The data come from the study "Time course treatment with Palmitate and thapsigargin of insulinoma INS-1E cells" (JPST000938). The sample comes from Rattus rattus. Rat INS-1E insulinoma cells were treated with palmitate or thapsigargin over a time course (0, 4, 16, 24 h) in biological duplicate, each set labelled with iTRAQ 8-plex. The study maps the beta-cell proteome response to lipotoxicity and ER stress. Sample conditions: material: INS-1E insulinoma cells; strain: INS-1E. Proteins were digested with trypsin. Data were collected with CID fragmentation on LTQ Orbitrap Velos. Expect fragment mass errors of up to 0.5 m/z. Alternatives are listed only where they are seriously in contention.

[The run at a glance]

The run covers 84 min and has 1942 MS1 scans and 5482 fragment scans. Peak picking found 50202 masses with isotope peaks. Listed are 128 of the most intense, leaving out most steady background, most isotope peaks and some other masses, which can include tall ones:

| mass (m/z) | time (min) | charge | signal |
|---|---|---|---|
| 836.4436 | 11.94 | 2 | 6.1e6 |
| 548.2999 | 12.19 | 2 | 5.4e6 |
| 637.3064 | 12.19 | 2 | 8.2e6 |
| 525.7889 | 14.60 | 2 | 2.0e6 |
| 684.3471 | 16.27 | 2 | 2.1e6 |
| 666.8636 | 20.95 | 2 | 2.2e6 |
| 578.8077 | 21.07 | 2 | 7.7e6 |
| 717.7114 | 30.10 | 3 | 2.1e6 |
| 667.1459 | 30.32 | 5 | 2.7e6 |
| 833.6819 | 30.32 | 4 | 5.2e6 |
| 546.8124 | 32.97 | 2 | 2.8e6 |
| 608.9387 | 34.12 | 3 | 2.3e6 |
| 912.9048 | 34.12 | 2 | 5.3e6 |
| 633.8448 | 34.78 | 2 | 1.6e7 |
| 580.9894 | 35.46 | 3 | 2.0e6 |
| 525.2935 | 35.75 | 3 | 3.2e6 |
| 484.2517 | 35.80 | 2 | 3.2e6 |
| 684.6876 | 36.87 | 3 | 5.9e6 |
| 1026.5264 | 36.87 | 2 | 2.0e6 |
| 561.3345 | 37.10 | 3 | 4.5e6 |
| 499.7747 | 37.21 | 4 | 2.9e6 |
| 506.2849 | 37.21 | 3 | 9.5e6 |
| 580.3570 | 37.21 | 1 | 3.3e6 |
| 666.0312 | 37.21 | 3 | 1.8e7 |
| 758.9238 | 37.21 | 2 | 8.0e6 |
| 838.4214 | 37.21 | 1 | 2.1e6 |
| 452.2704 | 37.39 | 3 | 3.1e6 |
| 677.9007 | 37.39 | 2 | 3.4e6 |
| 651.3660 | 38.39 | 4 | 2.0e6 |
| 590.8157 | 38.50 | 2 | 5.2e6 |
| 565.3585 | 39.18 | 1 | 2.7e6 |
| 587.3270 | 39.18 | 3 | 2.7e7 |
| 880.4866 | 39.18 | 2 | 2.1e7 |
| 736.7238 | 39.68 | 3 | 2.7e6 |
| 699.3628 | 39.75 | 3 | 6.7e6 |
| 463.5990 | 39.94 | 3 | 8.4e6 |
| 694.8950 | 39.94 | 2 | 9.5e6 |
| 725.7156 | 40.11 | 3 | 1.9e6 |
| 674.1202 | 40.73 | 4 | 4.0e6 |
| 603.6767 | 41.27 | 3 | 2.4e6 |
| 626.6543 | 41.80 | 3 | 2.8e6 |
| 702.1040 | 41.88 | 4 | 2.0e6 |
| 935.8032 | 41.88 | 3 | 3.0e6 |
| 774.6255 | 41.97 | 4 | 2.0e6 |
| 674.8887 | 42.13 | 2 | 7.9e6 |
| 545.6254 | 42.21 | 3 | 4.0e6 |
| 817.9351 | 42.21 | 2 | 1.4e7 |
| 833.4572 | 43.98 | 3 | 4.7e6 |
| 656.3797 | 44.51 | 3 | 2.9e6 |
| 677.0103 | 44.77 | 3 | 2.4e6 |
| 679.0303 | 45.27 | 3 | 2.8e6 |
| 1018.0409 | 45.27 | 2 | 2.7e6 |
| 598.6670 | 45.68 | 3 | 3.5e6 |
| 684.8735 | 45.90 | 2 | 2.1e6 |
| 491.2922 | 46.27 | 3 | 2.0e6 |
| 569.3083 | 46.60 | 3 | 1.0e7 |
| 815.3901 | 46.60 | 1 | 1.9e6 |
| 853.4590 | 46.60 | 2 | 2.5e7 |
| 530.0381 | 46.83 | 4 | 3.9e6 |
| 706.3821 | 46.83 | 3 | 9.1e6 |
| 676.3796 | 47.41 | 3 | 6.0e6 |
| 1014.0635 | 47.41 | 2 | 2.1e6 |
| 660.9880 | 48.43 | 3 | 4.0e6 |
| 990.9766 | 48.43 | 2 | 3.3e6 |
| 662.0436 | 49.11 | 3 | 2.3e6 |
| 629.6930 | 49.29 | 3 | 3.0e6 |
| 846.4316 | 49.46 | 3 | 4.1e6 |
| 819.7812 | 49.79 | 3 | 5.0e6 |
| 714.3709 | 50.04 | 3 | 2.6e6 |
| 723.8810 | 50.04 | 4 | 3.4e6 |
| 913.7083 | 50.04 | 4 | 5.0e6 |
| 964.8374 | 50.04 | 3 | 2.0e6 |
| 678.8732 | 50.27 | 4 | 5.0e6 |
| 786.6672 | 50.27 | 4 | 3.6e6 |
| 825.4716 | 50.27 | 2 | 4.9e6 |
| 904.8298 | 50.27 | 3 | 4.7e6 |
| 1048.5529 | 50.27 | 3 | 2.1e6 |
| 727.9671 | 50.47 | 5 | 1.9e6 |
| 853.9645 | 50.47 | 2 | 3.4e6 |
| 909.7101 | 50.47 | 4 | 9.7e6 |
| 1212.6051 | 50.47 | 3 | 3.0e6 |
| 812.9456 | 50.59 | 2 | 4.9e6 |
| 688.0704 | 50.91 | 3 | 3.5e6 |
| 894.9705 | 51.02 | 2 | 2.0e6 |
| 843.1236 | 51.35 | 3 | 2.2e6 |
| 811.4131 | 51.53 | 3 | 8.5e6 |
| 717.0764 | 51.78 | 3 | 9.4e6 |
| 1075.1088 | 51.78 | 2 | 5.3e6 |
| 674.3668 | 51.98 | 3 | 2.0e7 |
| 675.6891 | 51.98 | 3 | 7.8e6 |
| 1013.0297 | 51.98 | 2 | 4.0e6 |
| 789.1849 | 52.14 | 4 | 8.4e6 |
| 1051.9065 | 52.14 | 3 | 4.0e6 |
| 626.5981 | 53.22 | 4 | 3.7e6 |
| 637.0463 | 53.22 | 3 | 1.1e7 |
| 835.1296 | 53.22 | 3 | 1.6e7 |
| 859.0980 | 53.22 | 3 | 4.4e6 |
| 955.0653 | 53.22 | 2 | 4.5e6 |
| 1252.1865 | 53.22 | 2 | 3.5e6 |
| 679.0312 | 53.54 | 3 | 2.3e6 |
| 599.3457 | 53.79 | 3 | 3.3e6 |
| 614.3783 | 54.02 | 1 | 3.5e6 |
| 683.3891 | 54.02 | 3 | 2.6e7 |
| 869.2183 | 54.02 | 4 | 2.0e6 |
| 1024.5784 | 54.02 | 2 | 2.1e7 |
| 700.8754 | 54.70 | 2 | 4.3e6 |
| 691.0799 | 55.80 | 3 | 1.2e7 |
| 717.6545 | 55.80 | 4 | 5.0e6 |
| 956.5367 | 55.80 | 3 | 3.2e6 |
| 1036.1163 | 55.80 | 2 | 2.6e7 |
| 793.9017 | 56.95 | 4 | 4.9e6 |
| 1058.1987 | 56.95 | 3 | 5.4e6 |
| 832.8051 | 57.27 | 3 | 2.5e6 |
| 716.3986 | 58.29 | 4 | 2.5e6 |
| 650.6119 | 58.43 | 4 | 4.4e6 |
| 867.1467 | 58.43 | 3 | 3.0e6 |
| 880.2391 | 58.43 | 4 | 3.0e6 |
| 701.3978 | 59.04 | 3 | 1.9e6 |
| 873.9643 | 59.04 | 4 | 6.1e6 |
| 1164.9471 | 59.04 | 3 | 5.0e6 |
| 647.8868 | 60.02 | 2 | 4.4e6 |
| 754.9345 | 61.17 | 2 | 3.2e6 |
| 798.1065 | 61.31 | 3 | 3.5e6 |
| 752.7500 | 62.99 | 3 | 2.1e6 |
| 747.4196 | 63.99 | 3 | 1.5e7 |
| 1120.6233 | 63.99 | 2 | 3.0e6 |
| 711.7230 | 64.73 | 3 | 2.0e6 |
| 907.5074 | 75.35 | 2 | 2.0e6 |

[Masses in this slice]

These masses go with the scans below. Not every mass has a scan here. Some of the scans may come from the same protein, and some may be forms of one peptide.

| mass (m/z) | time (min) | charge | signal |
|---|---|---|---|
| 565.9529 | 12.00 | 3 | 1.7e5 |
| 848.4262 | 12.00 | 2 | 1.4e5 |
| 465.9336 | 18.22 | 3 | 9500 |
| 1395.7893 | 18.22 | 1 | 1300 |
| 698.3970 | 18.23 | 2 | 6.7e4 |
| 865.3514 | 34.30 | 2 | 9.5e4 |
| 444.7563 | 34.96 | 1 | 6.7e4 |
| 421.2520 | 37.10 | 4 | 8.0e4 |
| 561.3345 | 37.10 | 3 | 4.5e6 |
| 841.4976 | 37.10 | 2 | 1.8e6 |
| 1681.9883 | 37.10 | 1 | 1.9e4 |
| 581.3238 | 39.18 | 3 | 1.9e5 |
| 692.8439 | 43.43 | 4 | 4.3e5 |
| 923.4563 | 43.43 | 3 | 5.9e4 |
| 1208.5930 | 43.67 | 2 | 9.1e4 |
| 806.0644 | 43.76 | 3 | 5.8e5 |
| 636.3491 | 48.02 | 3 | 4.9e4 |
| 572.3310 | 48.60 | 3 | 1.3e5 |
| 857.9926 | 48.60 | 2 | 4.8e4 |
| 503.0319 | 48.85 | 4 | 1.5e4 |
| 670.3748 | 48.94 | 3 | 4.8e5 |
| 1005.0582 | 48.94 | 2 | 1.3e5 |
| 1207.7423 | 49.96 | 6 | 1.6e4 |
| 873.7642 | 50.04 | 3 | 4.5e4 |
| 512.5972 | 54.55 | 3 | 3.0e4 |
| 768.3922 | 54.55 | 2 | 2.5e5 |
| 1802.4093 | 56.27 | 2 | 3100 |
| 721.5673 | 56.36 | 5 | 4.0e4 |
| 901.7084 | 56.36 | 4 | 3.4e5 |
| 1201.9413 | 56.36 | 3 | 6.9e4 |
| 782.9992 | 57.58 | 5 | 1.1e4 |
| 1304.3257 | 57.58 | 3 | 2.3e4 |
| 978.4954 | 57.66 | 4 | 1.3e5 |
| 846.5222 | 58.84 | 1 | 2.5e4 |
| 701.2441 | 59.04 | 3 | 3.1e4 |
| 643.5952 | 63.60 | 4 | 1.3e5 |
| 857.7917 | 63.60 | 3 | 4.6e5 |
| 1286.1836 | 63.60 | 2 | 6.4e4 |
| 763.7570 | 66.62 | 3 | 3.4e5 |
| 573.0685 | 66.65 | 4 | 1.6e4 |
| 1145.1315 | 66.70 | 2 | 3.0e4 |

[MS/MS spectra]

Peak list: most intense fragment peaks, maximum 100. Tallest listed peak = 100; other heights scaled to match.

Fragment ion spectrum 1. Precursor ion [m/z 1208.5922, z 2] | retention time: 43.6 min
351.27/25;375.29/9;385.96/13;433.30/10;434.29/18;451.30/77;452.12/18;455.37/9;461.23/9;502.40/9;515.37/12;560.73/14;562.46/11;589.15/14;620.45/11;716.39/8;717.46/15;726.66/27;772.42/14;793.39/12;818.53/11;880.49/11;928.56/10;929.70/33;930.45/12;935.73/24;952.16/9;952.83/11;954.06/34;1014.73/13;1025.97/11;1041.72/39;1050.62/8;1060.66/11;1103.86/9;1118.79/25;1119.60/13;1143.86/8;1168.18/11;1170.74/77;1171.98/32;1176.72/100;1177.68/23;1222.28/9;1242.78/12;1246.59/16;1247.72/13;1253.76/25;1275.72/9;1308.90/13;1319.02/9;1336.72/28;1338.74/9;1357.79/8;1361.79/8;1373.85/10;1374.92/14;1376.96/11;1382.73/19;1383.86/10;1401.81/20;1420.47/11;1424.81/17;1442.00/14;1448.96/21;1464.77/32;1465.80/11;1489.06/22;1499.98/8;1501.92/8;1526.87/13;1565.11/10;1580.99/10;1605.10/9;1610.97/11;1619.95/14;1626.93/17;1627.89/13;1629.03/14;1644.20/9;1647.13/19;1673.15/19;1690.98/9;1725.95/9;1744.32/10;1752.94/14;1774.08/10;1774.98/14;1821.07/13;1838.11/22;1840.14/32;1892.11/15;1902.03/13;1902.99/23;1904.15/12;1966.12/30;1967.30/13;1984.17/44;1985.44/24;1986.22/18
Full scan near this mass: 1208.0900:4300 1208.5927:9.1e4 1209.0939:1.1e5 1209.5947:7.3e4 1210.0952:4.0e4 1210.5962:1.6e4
Fragment matches: 451.30 is y1; 726.66 is y3; 952.83 is y5; 1246.59 is y7; 1489.06 is y9; 1902.03 is y13; 515.37 is b4; 772.42 is b7; 928.56 is b8; 1041.72 is b9; 1170.74 is b10; 1464.77 is b12; 1690.98 is b14; 1838.11 is b15; 1966.12 is b16; 562.46 is y2-NH3; 935.73 is y5-NH3; 1357.79 is y8-H2O; 452.12 is y1 13C; 1247.72 is y7 13C; 1465.80 is b12 13C; 1967.30 is b16 13C
Best match: (ac)-TNQESAVRLEM(ox)M(ox)PEFQK(itraq8) 0.99
Protein: 5'-nucleotidase (Nt5c3a, A6K122, Rattus norvegicus)

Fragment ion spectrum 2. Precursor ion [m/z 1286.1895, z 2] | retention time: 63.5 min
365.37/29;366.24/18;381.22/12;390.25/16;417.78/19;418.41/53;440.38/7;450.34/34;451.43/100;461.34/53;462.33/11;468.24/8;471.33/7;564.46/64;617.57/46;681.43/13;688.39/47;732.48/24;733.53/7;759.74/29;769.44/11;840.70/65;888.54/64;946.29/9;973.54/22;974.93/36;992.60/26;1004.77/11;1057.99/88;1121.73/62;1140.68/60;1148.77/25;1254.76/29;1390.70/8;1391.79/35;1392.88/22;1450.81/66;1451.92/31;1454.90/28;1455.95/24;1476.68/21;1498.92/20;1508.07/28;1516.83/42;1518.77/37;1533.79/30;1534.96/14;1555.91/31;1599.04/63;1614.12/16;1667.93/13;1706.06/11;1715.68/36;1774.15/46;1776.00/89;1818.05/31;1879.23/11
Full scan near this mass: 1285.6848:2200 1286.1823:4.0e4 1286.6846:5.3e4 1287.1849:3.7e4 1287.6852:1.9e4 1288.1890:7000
Fragment matches: 451.43 is y1; 564.46 is y2; 840.70 is y4; 1450.81 is y9; 418.41 is b1; 617.57 is b3; 732.48 is b4; 974.93 is b6; 1121.73 is b7; 1454.90 is b10; 1879.23 is b13; 471.33 is b2-H2O; 390.25 is a1; 461.34 is a2; 733.53 is b4 13C; 1451.92 is y9 13C; 1455.95 is b10 13C
Best match: (itraq8)-IAQDLEM(ox)YGINYFEIK(itraq8) 0.99
Protein: Ezrin (Ezr, P31977, Rattus norvegicus)

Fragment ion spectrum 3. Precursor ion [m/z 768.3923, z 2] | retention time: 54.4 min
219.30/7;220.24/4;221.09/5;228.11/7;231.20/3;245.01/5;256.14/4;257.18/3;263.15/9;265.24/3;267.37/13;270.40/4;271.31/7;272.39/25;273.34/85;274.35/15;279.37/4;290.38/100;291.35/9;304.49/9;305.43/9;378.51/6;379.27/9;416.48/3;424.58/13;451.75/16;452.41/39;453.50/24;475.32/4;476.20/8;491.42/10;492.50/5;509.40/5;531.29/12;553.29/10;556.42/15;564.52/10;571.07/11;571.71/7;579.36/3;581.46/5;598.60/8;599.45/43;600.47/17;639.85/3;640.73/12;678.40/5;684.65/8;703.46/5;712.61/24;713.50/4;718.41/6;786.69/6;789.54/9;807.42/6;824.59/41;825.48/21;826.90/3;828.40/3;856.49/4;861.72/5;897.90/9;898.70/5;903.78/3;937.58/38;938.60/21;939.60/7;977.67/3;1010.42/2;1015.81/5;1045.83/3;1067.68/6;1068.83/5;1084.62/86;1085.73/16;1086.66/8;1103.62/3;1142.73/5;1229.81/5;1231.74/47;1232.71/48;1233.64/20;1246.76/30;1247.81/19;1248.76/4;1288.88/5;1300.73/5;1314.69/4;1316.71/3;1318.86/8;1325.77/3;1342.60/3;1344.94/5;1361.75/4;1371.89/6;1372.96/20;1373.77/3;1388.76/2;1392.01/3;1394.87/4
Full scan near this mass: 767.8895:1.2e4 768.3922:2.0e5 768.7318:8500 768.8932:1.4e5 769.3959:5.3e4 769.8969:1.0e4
Fragment matches: 290.38 is y2; 824.59 is y7; 937.58 is y8; 1084.62 is y9; 452.41 is b1; 599.45 is b2; 712.61 is b3; 1246.76 is b8; 1361.75 is b9; 475.32 is y4-NH3; 807.42 is y7-NH3; 1067.68 is y9-NH3; 581.46 is b2-H2O; 1229.81 is b8-NH3; 684.65 is a3; 600.47 is b2 13C; 713.50 is b3 13C; 825.48 is y7 13C; 938.60 is y8 13C; 1085.73 is y9 13C; 1247.81 is b8 13C
Best match: (itraq8)-FFLGQFSDDR 0.98
Protein: DNA mismatch repair protein (Msh6, D4A0U9, Rattus norvegicus)

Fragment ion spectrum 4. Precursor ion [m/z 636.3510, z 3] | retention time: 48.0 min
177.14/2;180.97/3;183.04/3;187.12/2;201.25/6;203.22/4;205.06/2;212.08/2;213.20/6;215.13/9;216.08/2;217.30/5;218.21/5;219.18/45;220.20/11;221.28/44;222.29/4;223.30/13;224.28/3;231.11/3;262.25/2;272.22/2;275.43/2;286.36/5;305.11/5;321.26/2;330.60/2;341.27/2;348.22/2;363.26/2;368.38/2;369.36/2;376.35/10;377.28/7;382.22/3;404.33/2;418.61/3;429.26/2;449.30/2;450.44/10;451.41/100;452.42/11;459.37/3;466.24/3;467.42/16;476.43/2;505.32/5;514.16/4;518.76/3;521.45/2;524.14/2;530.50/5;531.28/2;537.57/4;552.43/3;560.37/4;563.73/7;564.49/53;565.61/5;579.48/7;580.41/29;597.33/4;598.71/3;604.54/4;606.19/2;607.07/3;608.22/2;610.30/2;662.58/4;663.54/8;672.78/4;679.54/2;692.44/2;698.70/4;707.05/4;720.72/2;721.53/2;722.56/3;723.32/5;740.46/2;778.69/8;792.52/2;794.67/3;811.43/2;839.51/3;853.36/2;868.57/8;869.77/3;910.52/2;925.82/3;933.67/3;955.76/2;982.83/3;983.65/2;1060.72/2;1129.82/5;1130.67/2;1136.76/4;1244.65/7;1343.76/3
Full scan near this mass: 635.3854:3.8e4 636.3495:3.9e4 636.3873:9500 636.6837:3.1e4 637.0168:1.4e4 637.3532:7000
Fragment matches: 451.41 is y1; 564.49 is y2; 663.54 is y3; 778.69 is y4; 376.35 is b1; 604.54 is b3; 868.57 is b5; 1244.65 is b8; 1343.76 is b9; 452.42 is y1 13C
Best match: (itraq8)-ALDTM(diox)NFDVIK(itraq8) 0.85
Protein: Polyadenylate-binding protein 1 (Pabpc1, Q9EPH8, Rattus norvegicus)

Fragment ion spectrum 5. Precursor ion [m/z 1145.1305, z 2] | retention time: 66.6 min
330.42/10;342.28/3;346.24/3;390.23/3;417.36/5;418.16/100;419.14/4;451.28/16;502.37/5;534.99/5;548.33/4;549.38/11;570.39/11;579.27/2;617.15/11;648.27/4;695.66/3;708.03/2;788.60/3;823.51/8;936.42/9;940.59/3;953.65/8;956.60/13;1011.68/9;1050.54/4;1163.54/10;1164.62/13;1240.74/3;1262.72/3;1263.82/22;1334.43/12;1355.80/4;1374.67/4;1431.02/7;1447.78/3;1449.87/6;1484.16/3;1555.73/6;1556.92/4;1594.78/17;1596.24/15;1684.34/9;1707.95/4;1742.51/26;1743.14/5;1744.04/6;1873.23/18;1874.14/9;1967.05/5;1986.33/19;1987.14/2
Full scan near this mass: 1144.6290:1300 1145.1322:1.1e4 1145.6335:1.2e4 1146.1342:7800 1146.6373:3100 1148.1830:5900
Fragment matches: 451.28 is y1; 548.33 is y2; 956.60 is y5; 936.42 is y14(2+); 418.16 is b1; 1050.54 is b7; 1163.54 is b8; 1262.72 is b9; 1447.78 is b11; 1594.78 is b12; 502.37 is b2-NH3; 788.60 is b5-H2O; 390.23 is a1; 419.14 is b1 13C
Best match: (itraq8)-ITSEAEDLVANFFPK(itraq8) 0.99
Protein: Proteasome activator complex subunit 3 (Psme3, F7EVD4, Rattus norvegicus)

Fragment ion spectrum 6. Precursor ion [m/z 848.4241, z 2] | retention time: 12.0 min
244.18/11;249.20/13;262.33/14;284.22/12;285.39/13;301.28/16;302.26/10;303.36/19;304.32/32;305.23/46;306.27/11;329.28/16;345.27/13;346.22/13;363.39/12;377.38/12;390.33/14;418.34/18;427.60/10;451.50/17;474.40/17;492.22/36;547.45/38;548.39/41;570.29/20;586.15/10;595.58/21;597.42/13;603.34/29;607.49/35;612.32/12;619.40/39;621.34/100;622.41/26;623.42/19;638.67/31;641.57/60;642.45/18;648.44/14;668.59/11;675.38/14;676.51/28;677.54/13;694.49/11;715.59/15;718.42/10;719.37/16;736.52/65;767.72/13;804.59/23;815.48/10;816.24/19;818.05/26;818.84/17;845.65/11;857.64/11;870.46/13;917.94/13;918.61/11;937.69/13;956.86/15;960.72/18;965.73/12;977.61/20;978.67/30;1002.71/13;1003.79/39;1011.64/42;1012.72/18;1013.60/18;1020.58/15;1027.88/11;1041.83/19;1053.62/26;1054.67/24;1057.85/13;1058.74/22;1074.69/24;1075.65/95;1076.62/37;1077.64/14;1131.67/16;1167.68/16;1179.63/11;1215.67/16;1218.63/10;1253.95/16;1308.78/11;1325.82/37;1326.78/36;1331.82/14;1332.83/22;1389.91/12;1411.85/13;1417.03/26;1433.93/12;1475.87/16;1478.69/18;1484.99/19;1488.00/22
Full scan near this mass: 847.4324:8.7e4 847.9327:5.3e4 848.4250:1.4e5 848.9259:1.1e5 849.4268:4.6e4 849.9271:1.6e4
Fragment matches: 262.33 is y2; 363.39 is y3; 492.22 is y4; 621.34 is y5; 736.52 is y6; 1020.58 is y8; 418.34 is b1; 547.45 is b2; 676.51 is b3; 804.59 is b4; 960.72 is b5; 1075.65 is b6; 244.18 is y2-H2O; 345.27 is y3-H2O; 346.22 is y3-NH3; 719.37 is y6-NH3; 390.33 is a1; 648.44 is a3; 622.41 is y5 13C; 677.54 is b3 13C; 1076.62 is b6 13C
Best match: (itraq8)-LEEQRDEETSR 0.99
Protein: Unconventional myosin-XVIIIa (Myo18a, D3ZFD0, Rattus norvegicus)

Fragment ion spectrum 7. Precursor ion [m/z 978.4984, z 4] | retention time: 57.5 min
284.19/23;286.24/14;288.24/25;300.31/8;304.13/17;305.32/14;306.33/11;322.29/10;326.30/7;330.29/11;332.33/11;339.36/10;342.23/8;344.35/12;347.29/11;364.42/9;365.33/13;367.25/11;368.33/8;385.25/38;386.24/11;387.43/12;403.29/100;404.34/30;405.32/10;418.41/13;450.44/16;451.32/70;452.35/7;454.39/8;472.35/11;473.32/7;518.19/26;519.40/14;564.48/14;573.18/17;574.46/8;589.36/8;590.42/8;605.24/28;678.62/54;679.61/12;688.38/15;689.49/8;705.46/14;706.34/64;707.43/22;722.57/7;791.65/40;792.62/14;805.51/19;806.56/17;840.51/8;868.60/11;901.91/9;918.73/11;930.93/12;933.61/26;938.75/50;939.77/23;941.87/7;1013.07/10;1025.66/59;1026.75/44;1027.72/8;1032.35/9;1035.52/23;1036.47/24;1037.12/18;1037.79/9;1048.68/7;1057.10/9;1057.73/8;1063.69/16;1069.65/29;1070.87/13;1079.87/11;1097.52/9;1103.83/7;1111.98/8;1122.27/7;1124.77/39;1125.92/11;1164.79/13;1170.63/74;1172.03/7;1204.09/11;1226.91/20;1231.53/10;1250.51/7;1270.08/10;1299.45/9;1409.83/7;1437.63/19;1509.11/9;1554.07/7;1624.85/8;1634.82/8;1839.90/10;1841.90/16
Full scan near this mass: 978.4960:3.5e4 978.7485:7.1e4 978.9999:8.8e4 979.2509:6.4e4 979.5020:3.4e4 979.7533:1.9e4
Fragment matches: 403.29 is y4; 518.19 is y5; 605.24 is y6; 706.34 is y7; 805.51 is y8; 1409.83 is y13; 1839.90 is y17; 1032.35 is y25(3+); 918.73 is b6; 722.57 is b10(2+); 938.75 is b11(2+); 1554.07 is b22(2+); 1170.63 is b26(3+); 288.24 is y3-H2O; 385.25 is y4-H2O; 688.38 is y7-H2O or a4; 1036.47 is b22(3+) or b13(2+); 386.24 is y4-H2O 13C; 707.43 is y7 13C
Best match: (itraq8)-VIQATTHFLQK(itraq8)PVPGFEEC(cam)EDAVTSDPATD 0.98
Protein: Protein farnesyltransferase subunit beta (Fntb, Q02293, Rattus norvegicus)

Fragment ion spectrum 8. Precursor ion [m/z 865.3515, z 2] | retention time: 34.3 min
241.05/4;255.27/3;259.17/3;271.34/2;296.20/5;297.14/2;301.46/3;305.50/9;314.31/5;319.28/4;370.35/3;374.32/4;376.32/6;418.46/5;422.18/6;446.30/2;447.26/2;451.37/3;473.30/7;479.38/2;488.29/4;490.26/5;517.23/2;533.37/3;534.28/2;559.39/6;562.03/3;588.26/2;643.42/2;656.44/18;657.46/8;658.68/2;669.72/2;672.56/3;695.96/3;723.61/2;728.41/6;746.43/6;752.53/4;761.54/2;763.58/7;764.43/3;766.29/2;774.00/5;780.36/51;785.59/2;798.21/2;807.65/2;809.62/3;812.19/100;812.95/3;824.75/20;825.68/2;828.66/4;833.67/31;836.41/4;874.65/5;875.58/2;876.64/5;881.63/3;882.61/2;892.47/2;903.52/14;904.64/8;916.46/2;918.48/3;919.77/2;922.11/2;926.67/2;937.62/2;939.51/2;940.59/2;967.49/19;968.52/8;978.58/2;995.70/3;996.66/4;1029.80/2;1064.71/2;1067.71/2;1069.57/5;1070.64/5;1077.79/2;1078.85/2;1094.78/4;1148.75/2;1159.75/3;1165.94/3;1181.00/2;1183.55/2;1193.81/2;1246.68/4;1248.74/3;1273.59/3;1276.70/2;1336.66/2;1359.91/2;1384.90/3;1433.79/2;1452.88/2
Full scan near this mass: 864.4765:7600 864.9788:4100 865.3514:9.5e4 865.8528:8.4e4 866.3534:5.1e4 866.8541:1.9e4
Fragment matches: none
Best match: no peptide assigned

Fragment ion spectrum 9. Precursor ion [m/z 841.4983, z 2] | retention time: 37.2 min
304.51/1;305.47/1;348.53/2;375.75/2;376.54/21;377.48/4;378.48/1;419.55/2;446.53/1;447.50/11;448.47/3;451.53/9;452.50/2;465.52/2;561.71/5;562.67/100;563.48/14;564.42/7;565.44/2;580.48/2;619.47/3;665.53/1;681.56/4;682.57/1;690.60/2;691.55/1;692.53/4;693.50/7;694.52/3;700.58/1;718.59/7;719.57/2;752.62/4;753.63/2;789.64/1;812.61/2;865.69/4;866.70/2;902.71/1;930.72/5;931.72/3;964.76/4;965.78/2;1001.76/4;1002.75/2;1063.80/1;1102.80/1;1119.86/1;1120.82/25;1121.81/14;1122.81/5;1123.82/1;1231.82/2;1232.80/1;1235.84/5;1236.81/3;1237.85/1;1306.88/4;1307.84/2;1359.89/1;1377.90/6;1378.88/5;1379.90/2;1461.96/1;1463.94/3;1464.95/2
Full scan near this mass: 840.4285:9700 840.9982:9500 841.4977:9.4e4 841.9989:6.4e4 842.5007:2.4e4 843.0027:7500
Fragment matches: 451.53 is y1; 580.48 is y2; 681.56 is y3; 752.62 is y4; 865.69 is y5; 964.76 is y6; 1120.82 is y8; 1235.84 is y9; 1306.88 is y10; 376.54 is b1; 447.50 is b2; 562.67 is b3; 619.47 is b4; 718.59 is b5; 930.72 is b7; 1001.76 is b8; 1231.82 is b10; 377.48 is b1 13C; 448.47 is b2 13C; 452.50 is y1 13C; 682.57 is y3 13C; 719.57 is b5 13C; 753.63 is y4 13C; 866.70 is y5 13C; 931.72 is b7 13C; 965.78 is y6 13C; 1002.75 is b8 13C; 1121.81 is y8 13C; 1232.80 is b10 13C; 1236.81 is y9 13C; 1307.84 is y10 13C
Best match: (itraq8)-AAN(deam)GVVLATEK(itraq8) 0.98
Protein: Proteasome subunit alpha type-2 (Psma2, P17220, Rattus norvegicus)

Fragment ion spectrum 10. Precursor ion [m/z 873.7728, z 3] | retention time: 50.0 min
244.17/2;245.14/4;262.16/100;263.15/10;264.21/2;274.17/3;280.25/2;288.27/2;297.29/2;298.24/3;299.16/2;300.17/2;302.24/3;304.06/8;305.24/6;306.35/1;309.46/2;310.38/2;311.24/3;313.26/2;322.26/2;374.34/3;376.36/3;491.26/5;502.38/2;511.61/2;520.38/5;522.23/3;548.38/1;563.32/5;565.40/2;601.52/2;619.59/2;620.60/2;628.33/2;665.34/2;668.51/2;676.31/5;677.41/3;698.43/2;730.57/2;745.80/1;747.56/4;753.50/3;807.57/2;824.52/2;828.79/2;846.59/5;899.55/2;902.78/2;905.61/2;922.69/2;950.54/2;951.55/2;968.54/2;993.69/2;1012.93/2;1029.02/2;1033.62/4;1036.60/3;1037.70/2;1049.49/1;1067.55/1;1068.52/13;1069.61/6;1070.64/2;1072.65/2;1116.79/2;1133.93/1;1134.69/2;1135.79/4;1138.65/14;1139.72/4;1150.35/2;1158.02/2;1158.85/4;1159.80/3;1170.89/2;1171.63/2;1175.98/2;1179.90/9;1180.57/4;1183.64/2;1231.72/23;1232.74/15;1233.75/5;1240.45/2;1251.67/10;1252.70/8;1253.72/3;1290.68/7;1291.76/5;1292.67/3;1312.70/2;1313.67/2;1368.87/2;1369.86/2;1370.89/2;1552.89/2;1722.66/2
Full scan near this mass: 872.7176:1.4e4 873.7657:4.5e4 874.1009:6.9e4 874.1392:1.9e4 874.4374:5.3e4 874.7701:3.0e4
Fragment matches: 262.16 is y2; 668.51 is y5; 824.52 is y6; 665.34 is y10(2+); 520.38 is b2; 747.56 is b4; 846.59 is b5; 1290.68 is b9; 1179.90 is b17(2+); 244.17 is y2-H2O; 245.14 is y2-NH3; 522.23 is y4-H2O; 502.38 is b2-H2O; 1291.76 is b9 13C
Best match: (itraq8)-SQVQVSLEDYINDRQYDSR 0.75
Protein: Hepatocyte nuclear factor 4-alpha (Hnf4a, P22449, Rattus norvegicus), if the peptide is right

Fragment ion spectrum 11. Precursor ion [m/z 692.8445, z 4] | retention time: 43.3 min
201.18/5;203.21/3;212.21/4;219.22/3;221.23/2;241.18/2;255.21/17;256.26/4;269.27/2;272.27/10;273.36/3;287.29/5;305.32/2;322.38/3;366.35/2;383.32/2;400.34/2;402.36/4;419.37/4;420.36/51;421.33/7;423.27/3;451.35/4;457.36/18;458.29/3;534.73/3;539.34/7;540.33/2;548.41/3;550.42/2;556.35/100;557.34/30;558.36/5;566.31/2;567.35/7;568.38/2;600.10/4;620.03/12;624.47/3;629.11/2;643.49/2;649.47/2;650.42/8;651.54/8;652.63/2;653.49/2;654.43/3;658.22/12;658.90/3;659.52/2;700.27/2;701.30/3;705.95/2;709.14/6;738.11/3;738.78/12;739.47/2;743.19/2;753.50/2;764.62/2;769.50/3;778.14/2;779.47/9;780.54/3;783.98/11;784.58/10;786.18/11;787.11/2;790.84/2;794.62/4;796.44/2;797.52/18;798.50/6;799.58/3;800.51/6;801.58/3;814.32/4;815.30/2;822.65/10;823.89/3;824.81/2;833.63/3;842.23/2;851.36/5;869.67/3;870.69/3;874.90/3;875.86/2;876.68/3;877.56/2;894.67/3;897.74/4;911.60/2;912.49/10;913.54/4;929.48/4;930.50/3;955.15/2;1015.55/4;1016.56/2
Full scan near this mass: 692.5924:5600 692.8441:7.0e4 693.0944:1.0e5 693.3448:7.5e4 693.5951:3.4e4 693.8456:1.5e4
Fragment matches: 272.27 is y2; 400.34 is y3; 457.36 is y4; 556.35 is y5; 800.51 is y7; 929.48 is y8; 658.22 is y16(3+); 783.98 is y19(3+); 420.36 is b1; 567.35 is b2; 797.52 is b4; 912.49 is b5; 738.78 is b15(3+); 255.21 is y2-NH3; 654.43 is y6-NH3; 650.42 is b3-H2O; 779.47 is b4-H2O; 620.03 is y11-H2O(2+) or y15(3+); 421.33 is b1 13C; 458.29 is y4 13C; 557.34 is y5 13C; 568.38 is b2 13C; 780.54 is b4-H2O 13C; 798.50 is b4 13C; 801.58 is y7 13C; 913.54 is b5 13C; 930.50 is y8 13C
Best match: (itraq8)-DFTEDRIW(diox)LNGREEDVGQPR 0.85
Protein: Diphosphomevalonate decarboxylase (Mvd, Q62967, Rattus norvegicus)

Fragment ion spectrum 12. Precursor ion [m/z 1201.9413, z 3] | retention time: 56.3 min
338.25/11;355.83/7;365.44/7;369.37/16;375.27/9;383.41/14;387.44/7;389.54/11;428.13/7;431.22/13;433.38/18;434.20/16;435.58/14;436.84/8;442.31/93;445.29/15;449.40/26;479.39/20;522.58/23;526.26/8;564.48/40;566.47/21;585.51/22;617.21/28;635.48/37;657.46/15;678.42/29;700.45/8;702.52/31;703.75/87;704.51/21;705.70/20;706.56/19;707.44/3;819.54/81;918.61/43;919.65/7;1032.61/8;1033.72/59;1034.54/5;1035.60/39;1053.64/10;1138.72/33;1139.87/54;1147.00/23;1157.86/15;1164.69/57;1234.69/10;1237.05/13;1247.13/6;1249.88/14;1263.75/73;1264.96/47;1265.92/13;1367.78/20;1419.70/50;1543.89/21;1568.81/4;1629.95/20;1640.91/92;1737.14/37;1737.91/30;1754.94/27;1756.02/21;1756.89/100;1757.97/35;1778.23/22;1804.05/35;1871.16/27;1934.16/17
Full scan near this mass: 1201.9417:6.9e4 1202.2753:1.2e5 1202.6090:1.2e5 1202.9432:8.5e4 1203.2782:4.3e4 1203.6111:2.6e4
Fragment matches: 442.31 is y4; 702.52 is y6; 1138.72 is y10; 1754.94 is y15; 449.40 is b2; 564.48 is b3; 635.48 is b4; 819.54 is b6; 918.61 is b7; 1033.72 is b8; 1164.69 is b9; 1263.75 is b10; 919.65 is b7 13C; 1034.54 is b8 13C; 1756.02 is y15 13C
Best match: (itraq8)-SGDAAIVDMVPGK(itraq8)PMC(cam)VESFSDYPPLGR 0.99
Protein: Elongation factor 1-alpha 1 (Eef1a1, P62630, Rattus norvegicus)

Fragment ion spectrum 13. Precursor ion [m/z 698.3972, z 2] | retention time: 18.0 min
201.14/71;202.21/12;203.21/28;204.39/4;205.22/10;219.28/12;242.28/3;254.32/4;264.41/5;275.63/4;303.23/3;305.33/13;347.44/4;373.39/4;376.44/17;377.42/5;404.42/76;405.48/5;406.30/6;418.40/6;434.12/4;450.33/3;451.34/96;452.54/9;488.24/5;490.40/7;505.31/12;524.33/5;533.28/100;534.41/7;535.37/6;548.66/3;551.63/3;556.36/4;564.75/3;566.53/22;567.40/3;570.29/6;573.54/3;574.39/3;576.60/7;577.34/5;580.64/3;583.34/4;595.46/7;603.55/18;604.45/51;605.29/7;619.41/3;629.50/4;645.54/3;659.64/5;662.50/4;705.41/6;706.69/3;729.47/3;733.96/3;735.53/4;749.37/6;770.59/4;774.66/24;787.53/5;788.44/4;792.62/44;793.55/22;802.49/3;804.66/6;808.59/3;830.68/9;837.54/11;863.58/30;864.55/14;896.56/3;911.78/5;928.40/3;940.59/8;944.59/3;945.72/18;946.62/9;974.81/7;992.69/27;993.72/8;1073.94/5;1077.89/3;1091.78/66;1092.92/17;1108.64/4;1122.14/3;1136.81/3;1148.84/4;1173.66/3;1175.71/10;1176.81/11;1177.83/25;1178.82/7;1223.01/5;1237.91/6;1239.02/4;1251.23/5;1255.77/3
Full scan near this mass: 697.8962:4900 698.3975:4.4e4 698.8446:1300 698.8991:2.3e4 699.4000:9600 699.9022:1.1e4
Fragment matches: 451.34 is y1; 566.53 is y2; 792.62 is y4; 863.58 is y5; 992.69 is y6; 404.42 is b1; 533.28 is b2; 604.45 is b3; 830.68 is b5; 945.72 is b6; 774.66 is y4-H2O; 376.44 is a1; 505.31 is a2; 576.60 is a3; 405.48 is b1 13C; 452.54 is y1 13C; 534.41 is b2 13C; 567.40 is y2 13C; 605.29 is b3 13C; 793.55 is y4 13C; 864.55 is y5 13C; 946.62 is b6 13C; 993.72 is y6 13C
Best match: (itraq8)-VEAPEDK(itraq8) 0.95
Protein: Heat shock 70 kDa protein 4L (Hspa4l, F7F2F3, Rattus norvegicus)

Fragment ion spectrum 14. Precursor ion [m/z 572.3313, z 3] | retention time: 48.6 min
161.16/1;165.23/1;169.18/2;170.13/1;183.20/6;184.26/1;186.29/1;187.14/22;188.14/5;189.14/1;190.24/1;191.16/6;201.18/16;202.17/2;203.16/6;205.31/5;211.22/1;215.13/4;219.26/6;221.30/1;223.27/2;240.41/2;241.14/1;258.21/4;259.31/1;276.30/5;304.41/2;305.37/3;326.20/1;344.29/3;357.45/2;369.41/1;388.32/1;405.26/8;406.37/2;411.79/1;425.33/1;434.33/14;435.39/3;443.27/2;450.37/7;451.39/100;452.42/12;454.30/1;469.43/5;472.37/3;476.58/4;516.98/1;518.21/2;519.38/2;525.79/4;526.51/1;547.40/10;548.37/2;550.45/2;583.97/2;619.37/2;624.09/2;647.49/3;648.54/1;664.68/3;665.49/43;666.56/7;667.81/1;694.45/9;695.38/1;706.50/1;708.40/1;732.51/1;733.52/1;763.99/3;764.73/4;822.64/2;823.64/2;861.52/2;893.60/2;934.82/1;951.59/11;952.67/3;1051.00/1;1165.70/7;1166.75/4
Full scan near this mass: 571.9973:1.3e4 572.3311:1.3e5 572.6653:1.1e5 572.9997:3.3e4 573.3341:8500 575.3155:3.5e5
Fragment matches: 451.39 is y1; 550.45 is y2; 665.49 is y3; 434.33 is b1; 547.40 is b2; 694.45 is b3; 951.59 is b5; 525.79 is b6(2+); 1165.70 is b7; 647.49 is y3-H2O; 519.38 is a2; 435.39 is b1 13C; 452.42 is y1 13C; 548.37 is b2 13C; 648.54 is y3-H2O 13C; 695.38 is b3 13C; 952.67 is b5 13C; 1166.75 is b7 13C
Best match: (itraq8)-ELFQEVDVK(itraq8) 0.99
Protein: Ring finger protein 213 (Rnf213, A0A8I6AKP6, Rattus norvegicus)

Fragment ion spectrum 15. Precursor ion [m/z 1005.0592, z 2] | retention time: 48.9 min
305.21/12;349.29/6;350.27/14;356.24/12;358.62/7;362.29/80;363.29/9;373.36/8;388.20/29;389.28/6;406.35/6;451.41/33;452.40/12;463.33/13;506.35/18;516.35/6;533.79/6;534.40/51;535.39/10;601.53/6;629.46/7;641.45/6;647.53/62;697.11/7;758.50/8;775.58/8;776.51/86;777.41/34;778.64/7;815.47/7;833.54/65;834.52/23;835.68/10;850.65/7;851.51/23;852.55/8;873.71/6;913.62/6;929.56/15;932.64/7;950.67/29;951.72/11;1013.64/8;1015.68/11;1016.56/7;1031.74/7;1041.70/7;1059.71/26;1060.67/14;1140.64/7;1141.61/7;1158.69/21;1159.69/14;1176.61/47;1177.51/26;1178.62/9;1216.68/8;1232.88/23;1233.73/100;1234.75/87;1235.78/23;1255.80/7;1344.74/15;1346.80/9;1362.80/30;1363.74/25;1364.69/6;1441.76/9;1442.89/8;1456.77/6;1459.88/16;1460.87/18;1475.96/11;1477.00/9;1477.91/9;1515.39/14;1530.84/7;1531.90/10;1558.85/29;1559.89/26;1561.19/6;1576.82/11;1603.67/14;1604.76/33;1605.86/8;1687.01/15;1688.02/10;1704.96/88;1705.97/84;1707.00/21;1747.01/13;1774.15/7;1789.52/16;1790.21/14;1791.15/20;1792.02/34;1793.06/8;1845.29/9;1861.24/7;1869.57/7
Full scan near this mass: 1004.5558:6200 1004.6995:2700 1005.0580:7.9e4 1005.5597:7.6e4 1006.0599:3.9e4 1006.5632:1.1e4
Fragment matches: 451.41 is y1; 851.51 is y5; 950.67 is y6; 1176.61 is y8; 1233.73 is y9; 1362.80 is y10; 1475.96 is y11; 406.35 is b1; 463.33 is b2; 534.40 is b3; 647.53 is b4; 776.51 is b5; 833.54 is b6; 1059.71 is b8; 1158.69 is b9; 1255.80 is b10; 1459.88 is b12; 1558.85 is b13; 932.64 is y6-H2O; 1216.68 is y9-NH3; 1344.74 is y10-H2O; 516.35 is b3-H2O; 629.46 is b4-H2O; 758.50 is b5-H2O; 815.47 is b6-H2O; 1041.70 is b8-H2O; 1140.64 is b9-H2O; 1441.76 is b12-H2O; 506.35 is a3; 1530.84 is a13; 452.40 is y1 13C; 535.39 is b3 13C; 777.41 is b5 13C; 852.55 is y5 13C; 951.72 is y6 13C; 1060.67 is b8 13C; 1141.61 is b9-H2O 13C; 1177.51 is y8 13C; 1234.75 is y9 13C; 1363.74 is y10 13C; 1442.89 is b12-H2O 13C; 1460.87 is b12 13C; 1477.00 is y11 13C; 1559.89 is b13 13C
Best match: (itraq8)-TGALEGPEVD(-h2o)GFVK(itraq8) 0.90
Protein: Secretagogin (Scgn, Q6R556, Rattus norvegicus)

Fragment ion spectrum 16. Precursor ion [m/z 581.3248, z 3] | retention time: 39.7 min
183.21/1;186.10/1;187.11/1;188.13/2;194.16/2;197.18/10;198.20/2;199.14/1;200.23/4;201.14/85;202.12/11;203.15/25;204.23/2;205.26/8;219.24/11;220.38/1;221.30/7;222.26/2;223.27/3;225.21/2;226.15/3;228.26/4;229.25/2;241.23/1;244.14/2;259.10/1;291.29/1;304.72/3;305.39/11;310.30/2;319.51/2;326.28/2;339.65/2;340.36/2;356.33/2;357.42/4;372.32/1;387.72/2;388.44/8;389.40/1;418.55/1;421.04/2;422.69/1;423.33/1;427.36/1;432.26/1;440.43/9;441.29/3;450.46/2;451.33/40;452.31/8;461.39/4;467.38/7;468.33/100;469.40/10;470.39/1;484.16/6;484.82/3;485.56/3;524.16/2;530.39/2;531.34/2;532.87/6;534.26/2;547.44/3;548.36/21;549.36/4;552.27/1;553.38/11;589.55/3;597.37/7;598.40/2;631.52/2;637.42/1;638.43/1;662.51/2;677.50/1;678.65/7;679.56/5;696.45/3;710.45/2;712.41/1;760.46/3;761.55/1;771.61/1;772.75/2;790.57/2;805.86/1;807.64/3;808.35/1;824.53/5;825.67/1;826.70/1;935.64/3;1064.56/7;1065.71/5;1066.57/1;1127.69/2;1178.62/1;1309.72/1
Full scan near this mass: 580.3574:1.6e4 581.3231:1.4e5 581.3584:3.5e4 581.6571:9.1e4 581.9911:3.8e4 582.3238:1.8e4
Fragment matches: 451.33 is y1; 226.15 is y1(2+); 935.64 is y5; 468.33 is y5(2+); 1064.56 is y6; 532.87 is y6(2+); 452.31 is y1 13C; 1065.71 is y6 13C
Best match: (itraq8)-LEMEENQLK(itraq8) 0.90
Protein: Janus kinase and microtubule-interacting protein 1 (Jakmip1, Q3SWS9, Rattus norvegicus)

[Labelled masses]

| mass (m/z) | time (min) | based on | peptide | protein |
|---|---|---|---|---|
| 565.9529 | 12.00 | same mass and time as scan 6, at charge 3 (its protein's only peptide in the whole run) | (itraq8)-LEEQRDEETSR | Myo18a (rests on one peptide) |
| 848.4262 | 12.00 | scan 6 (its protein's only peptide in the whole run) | (itraq8)-LEEQRDEETSR | Myo18a (rests on one peptide) |
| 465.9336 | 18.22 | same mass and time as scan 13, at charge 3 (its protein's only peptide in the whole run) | (itraq8)-VEAPEDK(itraq8) | Hspa4l (rests on one peptide) |
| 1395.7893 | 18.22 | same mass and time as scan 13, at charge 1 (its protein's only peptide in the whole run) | (itraq8)-VEAPEDK(itraq8) | Hspa4l (rests on one peptide) |
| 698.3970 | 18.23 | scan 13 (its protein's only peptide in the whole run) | (itraq8)-VEAPEDK(itraq8) | Hspa4l (rests on one peptide) |
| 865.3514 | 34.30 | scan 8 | not assigned | - |
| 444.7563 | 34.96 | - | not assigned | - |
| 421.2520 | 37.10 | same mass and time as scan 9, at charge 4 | (itraq8)-AAN(deam)GVVLATEK(itraq8) | Psma2 |
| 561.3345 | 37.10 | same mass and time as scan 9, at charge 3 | (itraq8)-AAN(deam)GVVLATEK(itraq8) | Psma2 |
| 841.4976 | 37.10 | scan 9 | (itraq8)-AAN(deam)GVVLATEK(itraq8) | Psma2 |
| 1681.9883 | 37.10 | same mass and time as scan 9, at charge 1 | (itraq8)-AAN(deam)GVVLATEK(itraq8) | Psma2 |
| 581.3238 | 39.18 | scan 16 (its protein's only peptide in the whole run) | (itraq8)-LEMEENQLK(itraq8) | Jakmip1 (rests on one peptide) |
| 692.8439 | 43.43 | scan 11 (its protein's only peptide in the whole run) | (itraq8)-DFTEDRIW(diox)LNGREEDVGQPR | Mvd (rests on one peptide) |
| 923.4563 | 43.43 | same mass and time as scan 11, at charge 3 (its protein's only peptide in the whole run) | (itraq8)-DFTEDRIW(diox)LNGREEDVGQPR | Mvd (rests on one peptide) |
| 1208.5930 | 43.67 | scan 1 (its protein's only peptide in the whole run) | (ac)-TNQESAVRLEM(ox)M(ox)PEFQK(itraq8) | Nt5c3a (rests on one peptide) |
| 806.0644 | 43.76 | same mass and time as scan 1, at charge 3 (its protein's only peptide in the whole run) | (ac)-TNQESAVRLEM(ox)M(ox)PEFQK(itraq8) | Nt5c3a (rests on one peptide) |
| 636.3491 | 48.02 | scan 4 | (itraq8)-ALDTM(diox)NFDVIK(itraq8) | Pabpc1 |
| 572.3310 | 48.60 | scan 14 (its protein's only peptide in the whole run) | (itraq8)-ELFQEVDVK(itraq8) | Rnf213 (rests on one peptide) |
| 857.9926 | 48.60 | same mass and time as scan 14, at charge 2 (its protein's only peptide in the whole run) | (itraq8)-ELFQEVDVK(itraq8) | Rnf213 (rests on one peptide) |
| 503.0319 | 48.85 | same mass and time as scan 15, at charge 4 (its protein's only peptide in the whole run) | (itraq8)-TGALEGPEVD(-h2o)GFVK(itraq8) | Scgn (rests on one peptide) |
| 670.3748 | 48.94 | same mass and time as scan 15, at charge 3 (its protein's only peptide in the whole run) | (itraq8)-TGALEGPEVD(-h2o)GFVK(itraq8) | Scgn (rests on one peptide) |
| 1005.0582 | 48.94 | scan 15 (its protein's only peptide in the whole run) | (itraq8)-TGALEGPEVD(-h2o)GFVK(itraq8) | Scgn (rests on one peptide) |
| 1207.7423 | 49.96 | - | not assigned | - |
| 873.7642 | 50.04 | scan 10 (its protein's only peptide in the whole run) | (itraq8)-SQVQVSLEDYINDRQYDSR (uncertain) | Hnf4a, if the peptide is right (rests on one peptide) |
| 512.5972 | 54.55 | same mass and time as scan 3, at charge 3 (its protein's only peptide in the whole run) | (itraq8)-FFLGQFSDDR | Msh6 (rests on one peptide) |
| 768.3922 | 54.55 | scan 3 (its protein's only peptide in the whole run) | (itraq8)-FFLGQFSDDR | Msh6 (rests on one peptide) |
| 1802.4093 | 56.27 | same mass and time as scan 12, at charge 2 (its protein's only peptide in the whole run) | (itraq8)-SGDAAIVDMVPGK(itraq8)PMC(cam)VESFSDYPPLGR | Eef1a1 (rests on one peptide) |
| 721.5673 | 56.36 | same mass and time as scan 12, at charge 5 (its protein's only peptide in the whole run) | (itraq8)-SGDAAIVDMVPGK(itraq8)PMC(cam)VESFSDYPPLGR | Eef1a1 (rests on one peptide) |
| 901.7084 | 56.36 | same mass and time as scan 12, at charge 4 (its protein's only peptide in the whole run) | (itraq8)-SGDAAIVDMVPGK(itraq8)PMC(cam)VESFSDYPPLGR | Eef1a1 (rests on one peptide) |
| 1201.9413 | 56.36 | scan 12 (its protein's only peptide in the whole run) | (itraq8)-SGDAAIVDMVPGK(itraq8)PMC(cam)VESFSDYPPLGR | Eef1a1 (rests on one peptide) |
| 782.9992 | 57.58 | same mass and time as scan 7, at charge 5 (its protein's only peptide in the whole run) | (itraq8)-VIQATTHFLQK(itraq8)PVPGFEEC(cam)EDAVTSDPATD | Fntb (rests on one peptide) |
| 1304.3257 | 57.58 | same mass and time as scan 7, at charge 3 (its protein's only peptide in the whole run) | (itraq8)-VIQATTHFLQK(itraq8)PVPGFEEC(cam)EDAVTSDPATD | Fntb (rests on one peptide) |
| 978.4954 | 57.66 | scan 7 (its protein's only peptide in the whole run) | (itraq8)-VIQATTHFLQK(itraq8)PVPGFEEC(cam)EDAVTSDPATD | Fntb (rests on one peptide) |
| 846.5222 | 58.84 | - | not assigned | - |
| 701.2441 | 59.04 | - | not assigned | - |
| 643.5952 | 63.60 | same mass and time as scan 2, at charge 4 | (itraq8)-IAQDLEM(ox)YGINYFEIK(itraq8) | Ezr |
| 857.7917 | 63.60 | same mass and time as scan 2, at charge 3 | (itraq8)-IAQDLEM(ox)YGINYFEIK(itraq8) | Ezr |
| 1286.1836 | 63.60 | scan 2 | (itraq8)-IAQDLEM(ox)YGINYFEIK(itraq8) | Ezr |
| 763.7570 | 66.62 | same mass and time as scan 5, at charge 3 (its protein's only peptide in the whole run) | (itraq8)-ITSEAEDLVANFFPK(itraq8) | Psme3 (rests on one peptide) |
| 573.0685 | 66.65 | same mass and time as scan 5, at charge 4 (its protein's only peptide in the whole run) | (itraq8)-ITSEAEDLVANFFPK(itraq8) | Psme3 (rests on one peptide) |
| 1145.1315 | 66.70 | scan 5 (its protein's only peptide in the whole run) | (itraq8)-ITSEAEDLVANFFPK(itraq8) | Psme3 (rests on one peptide) |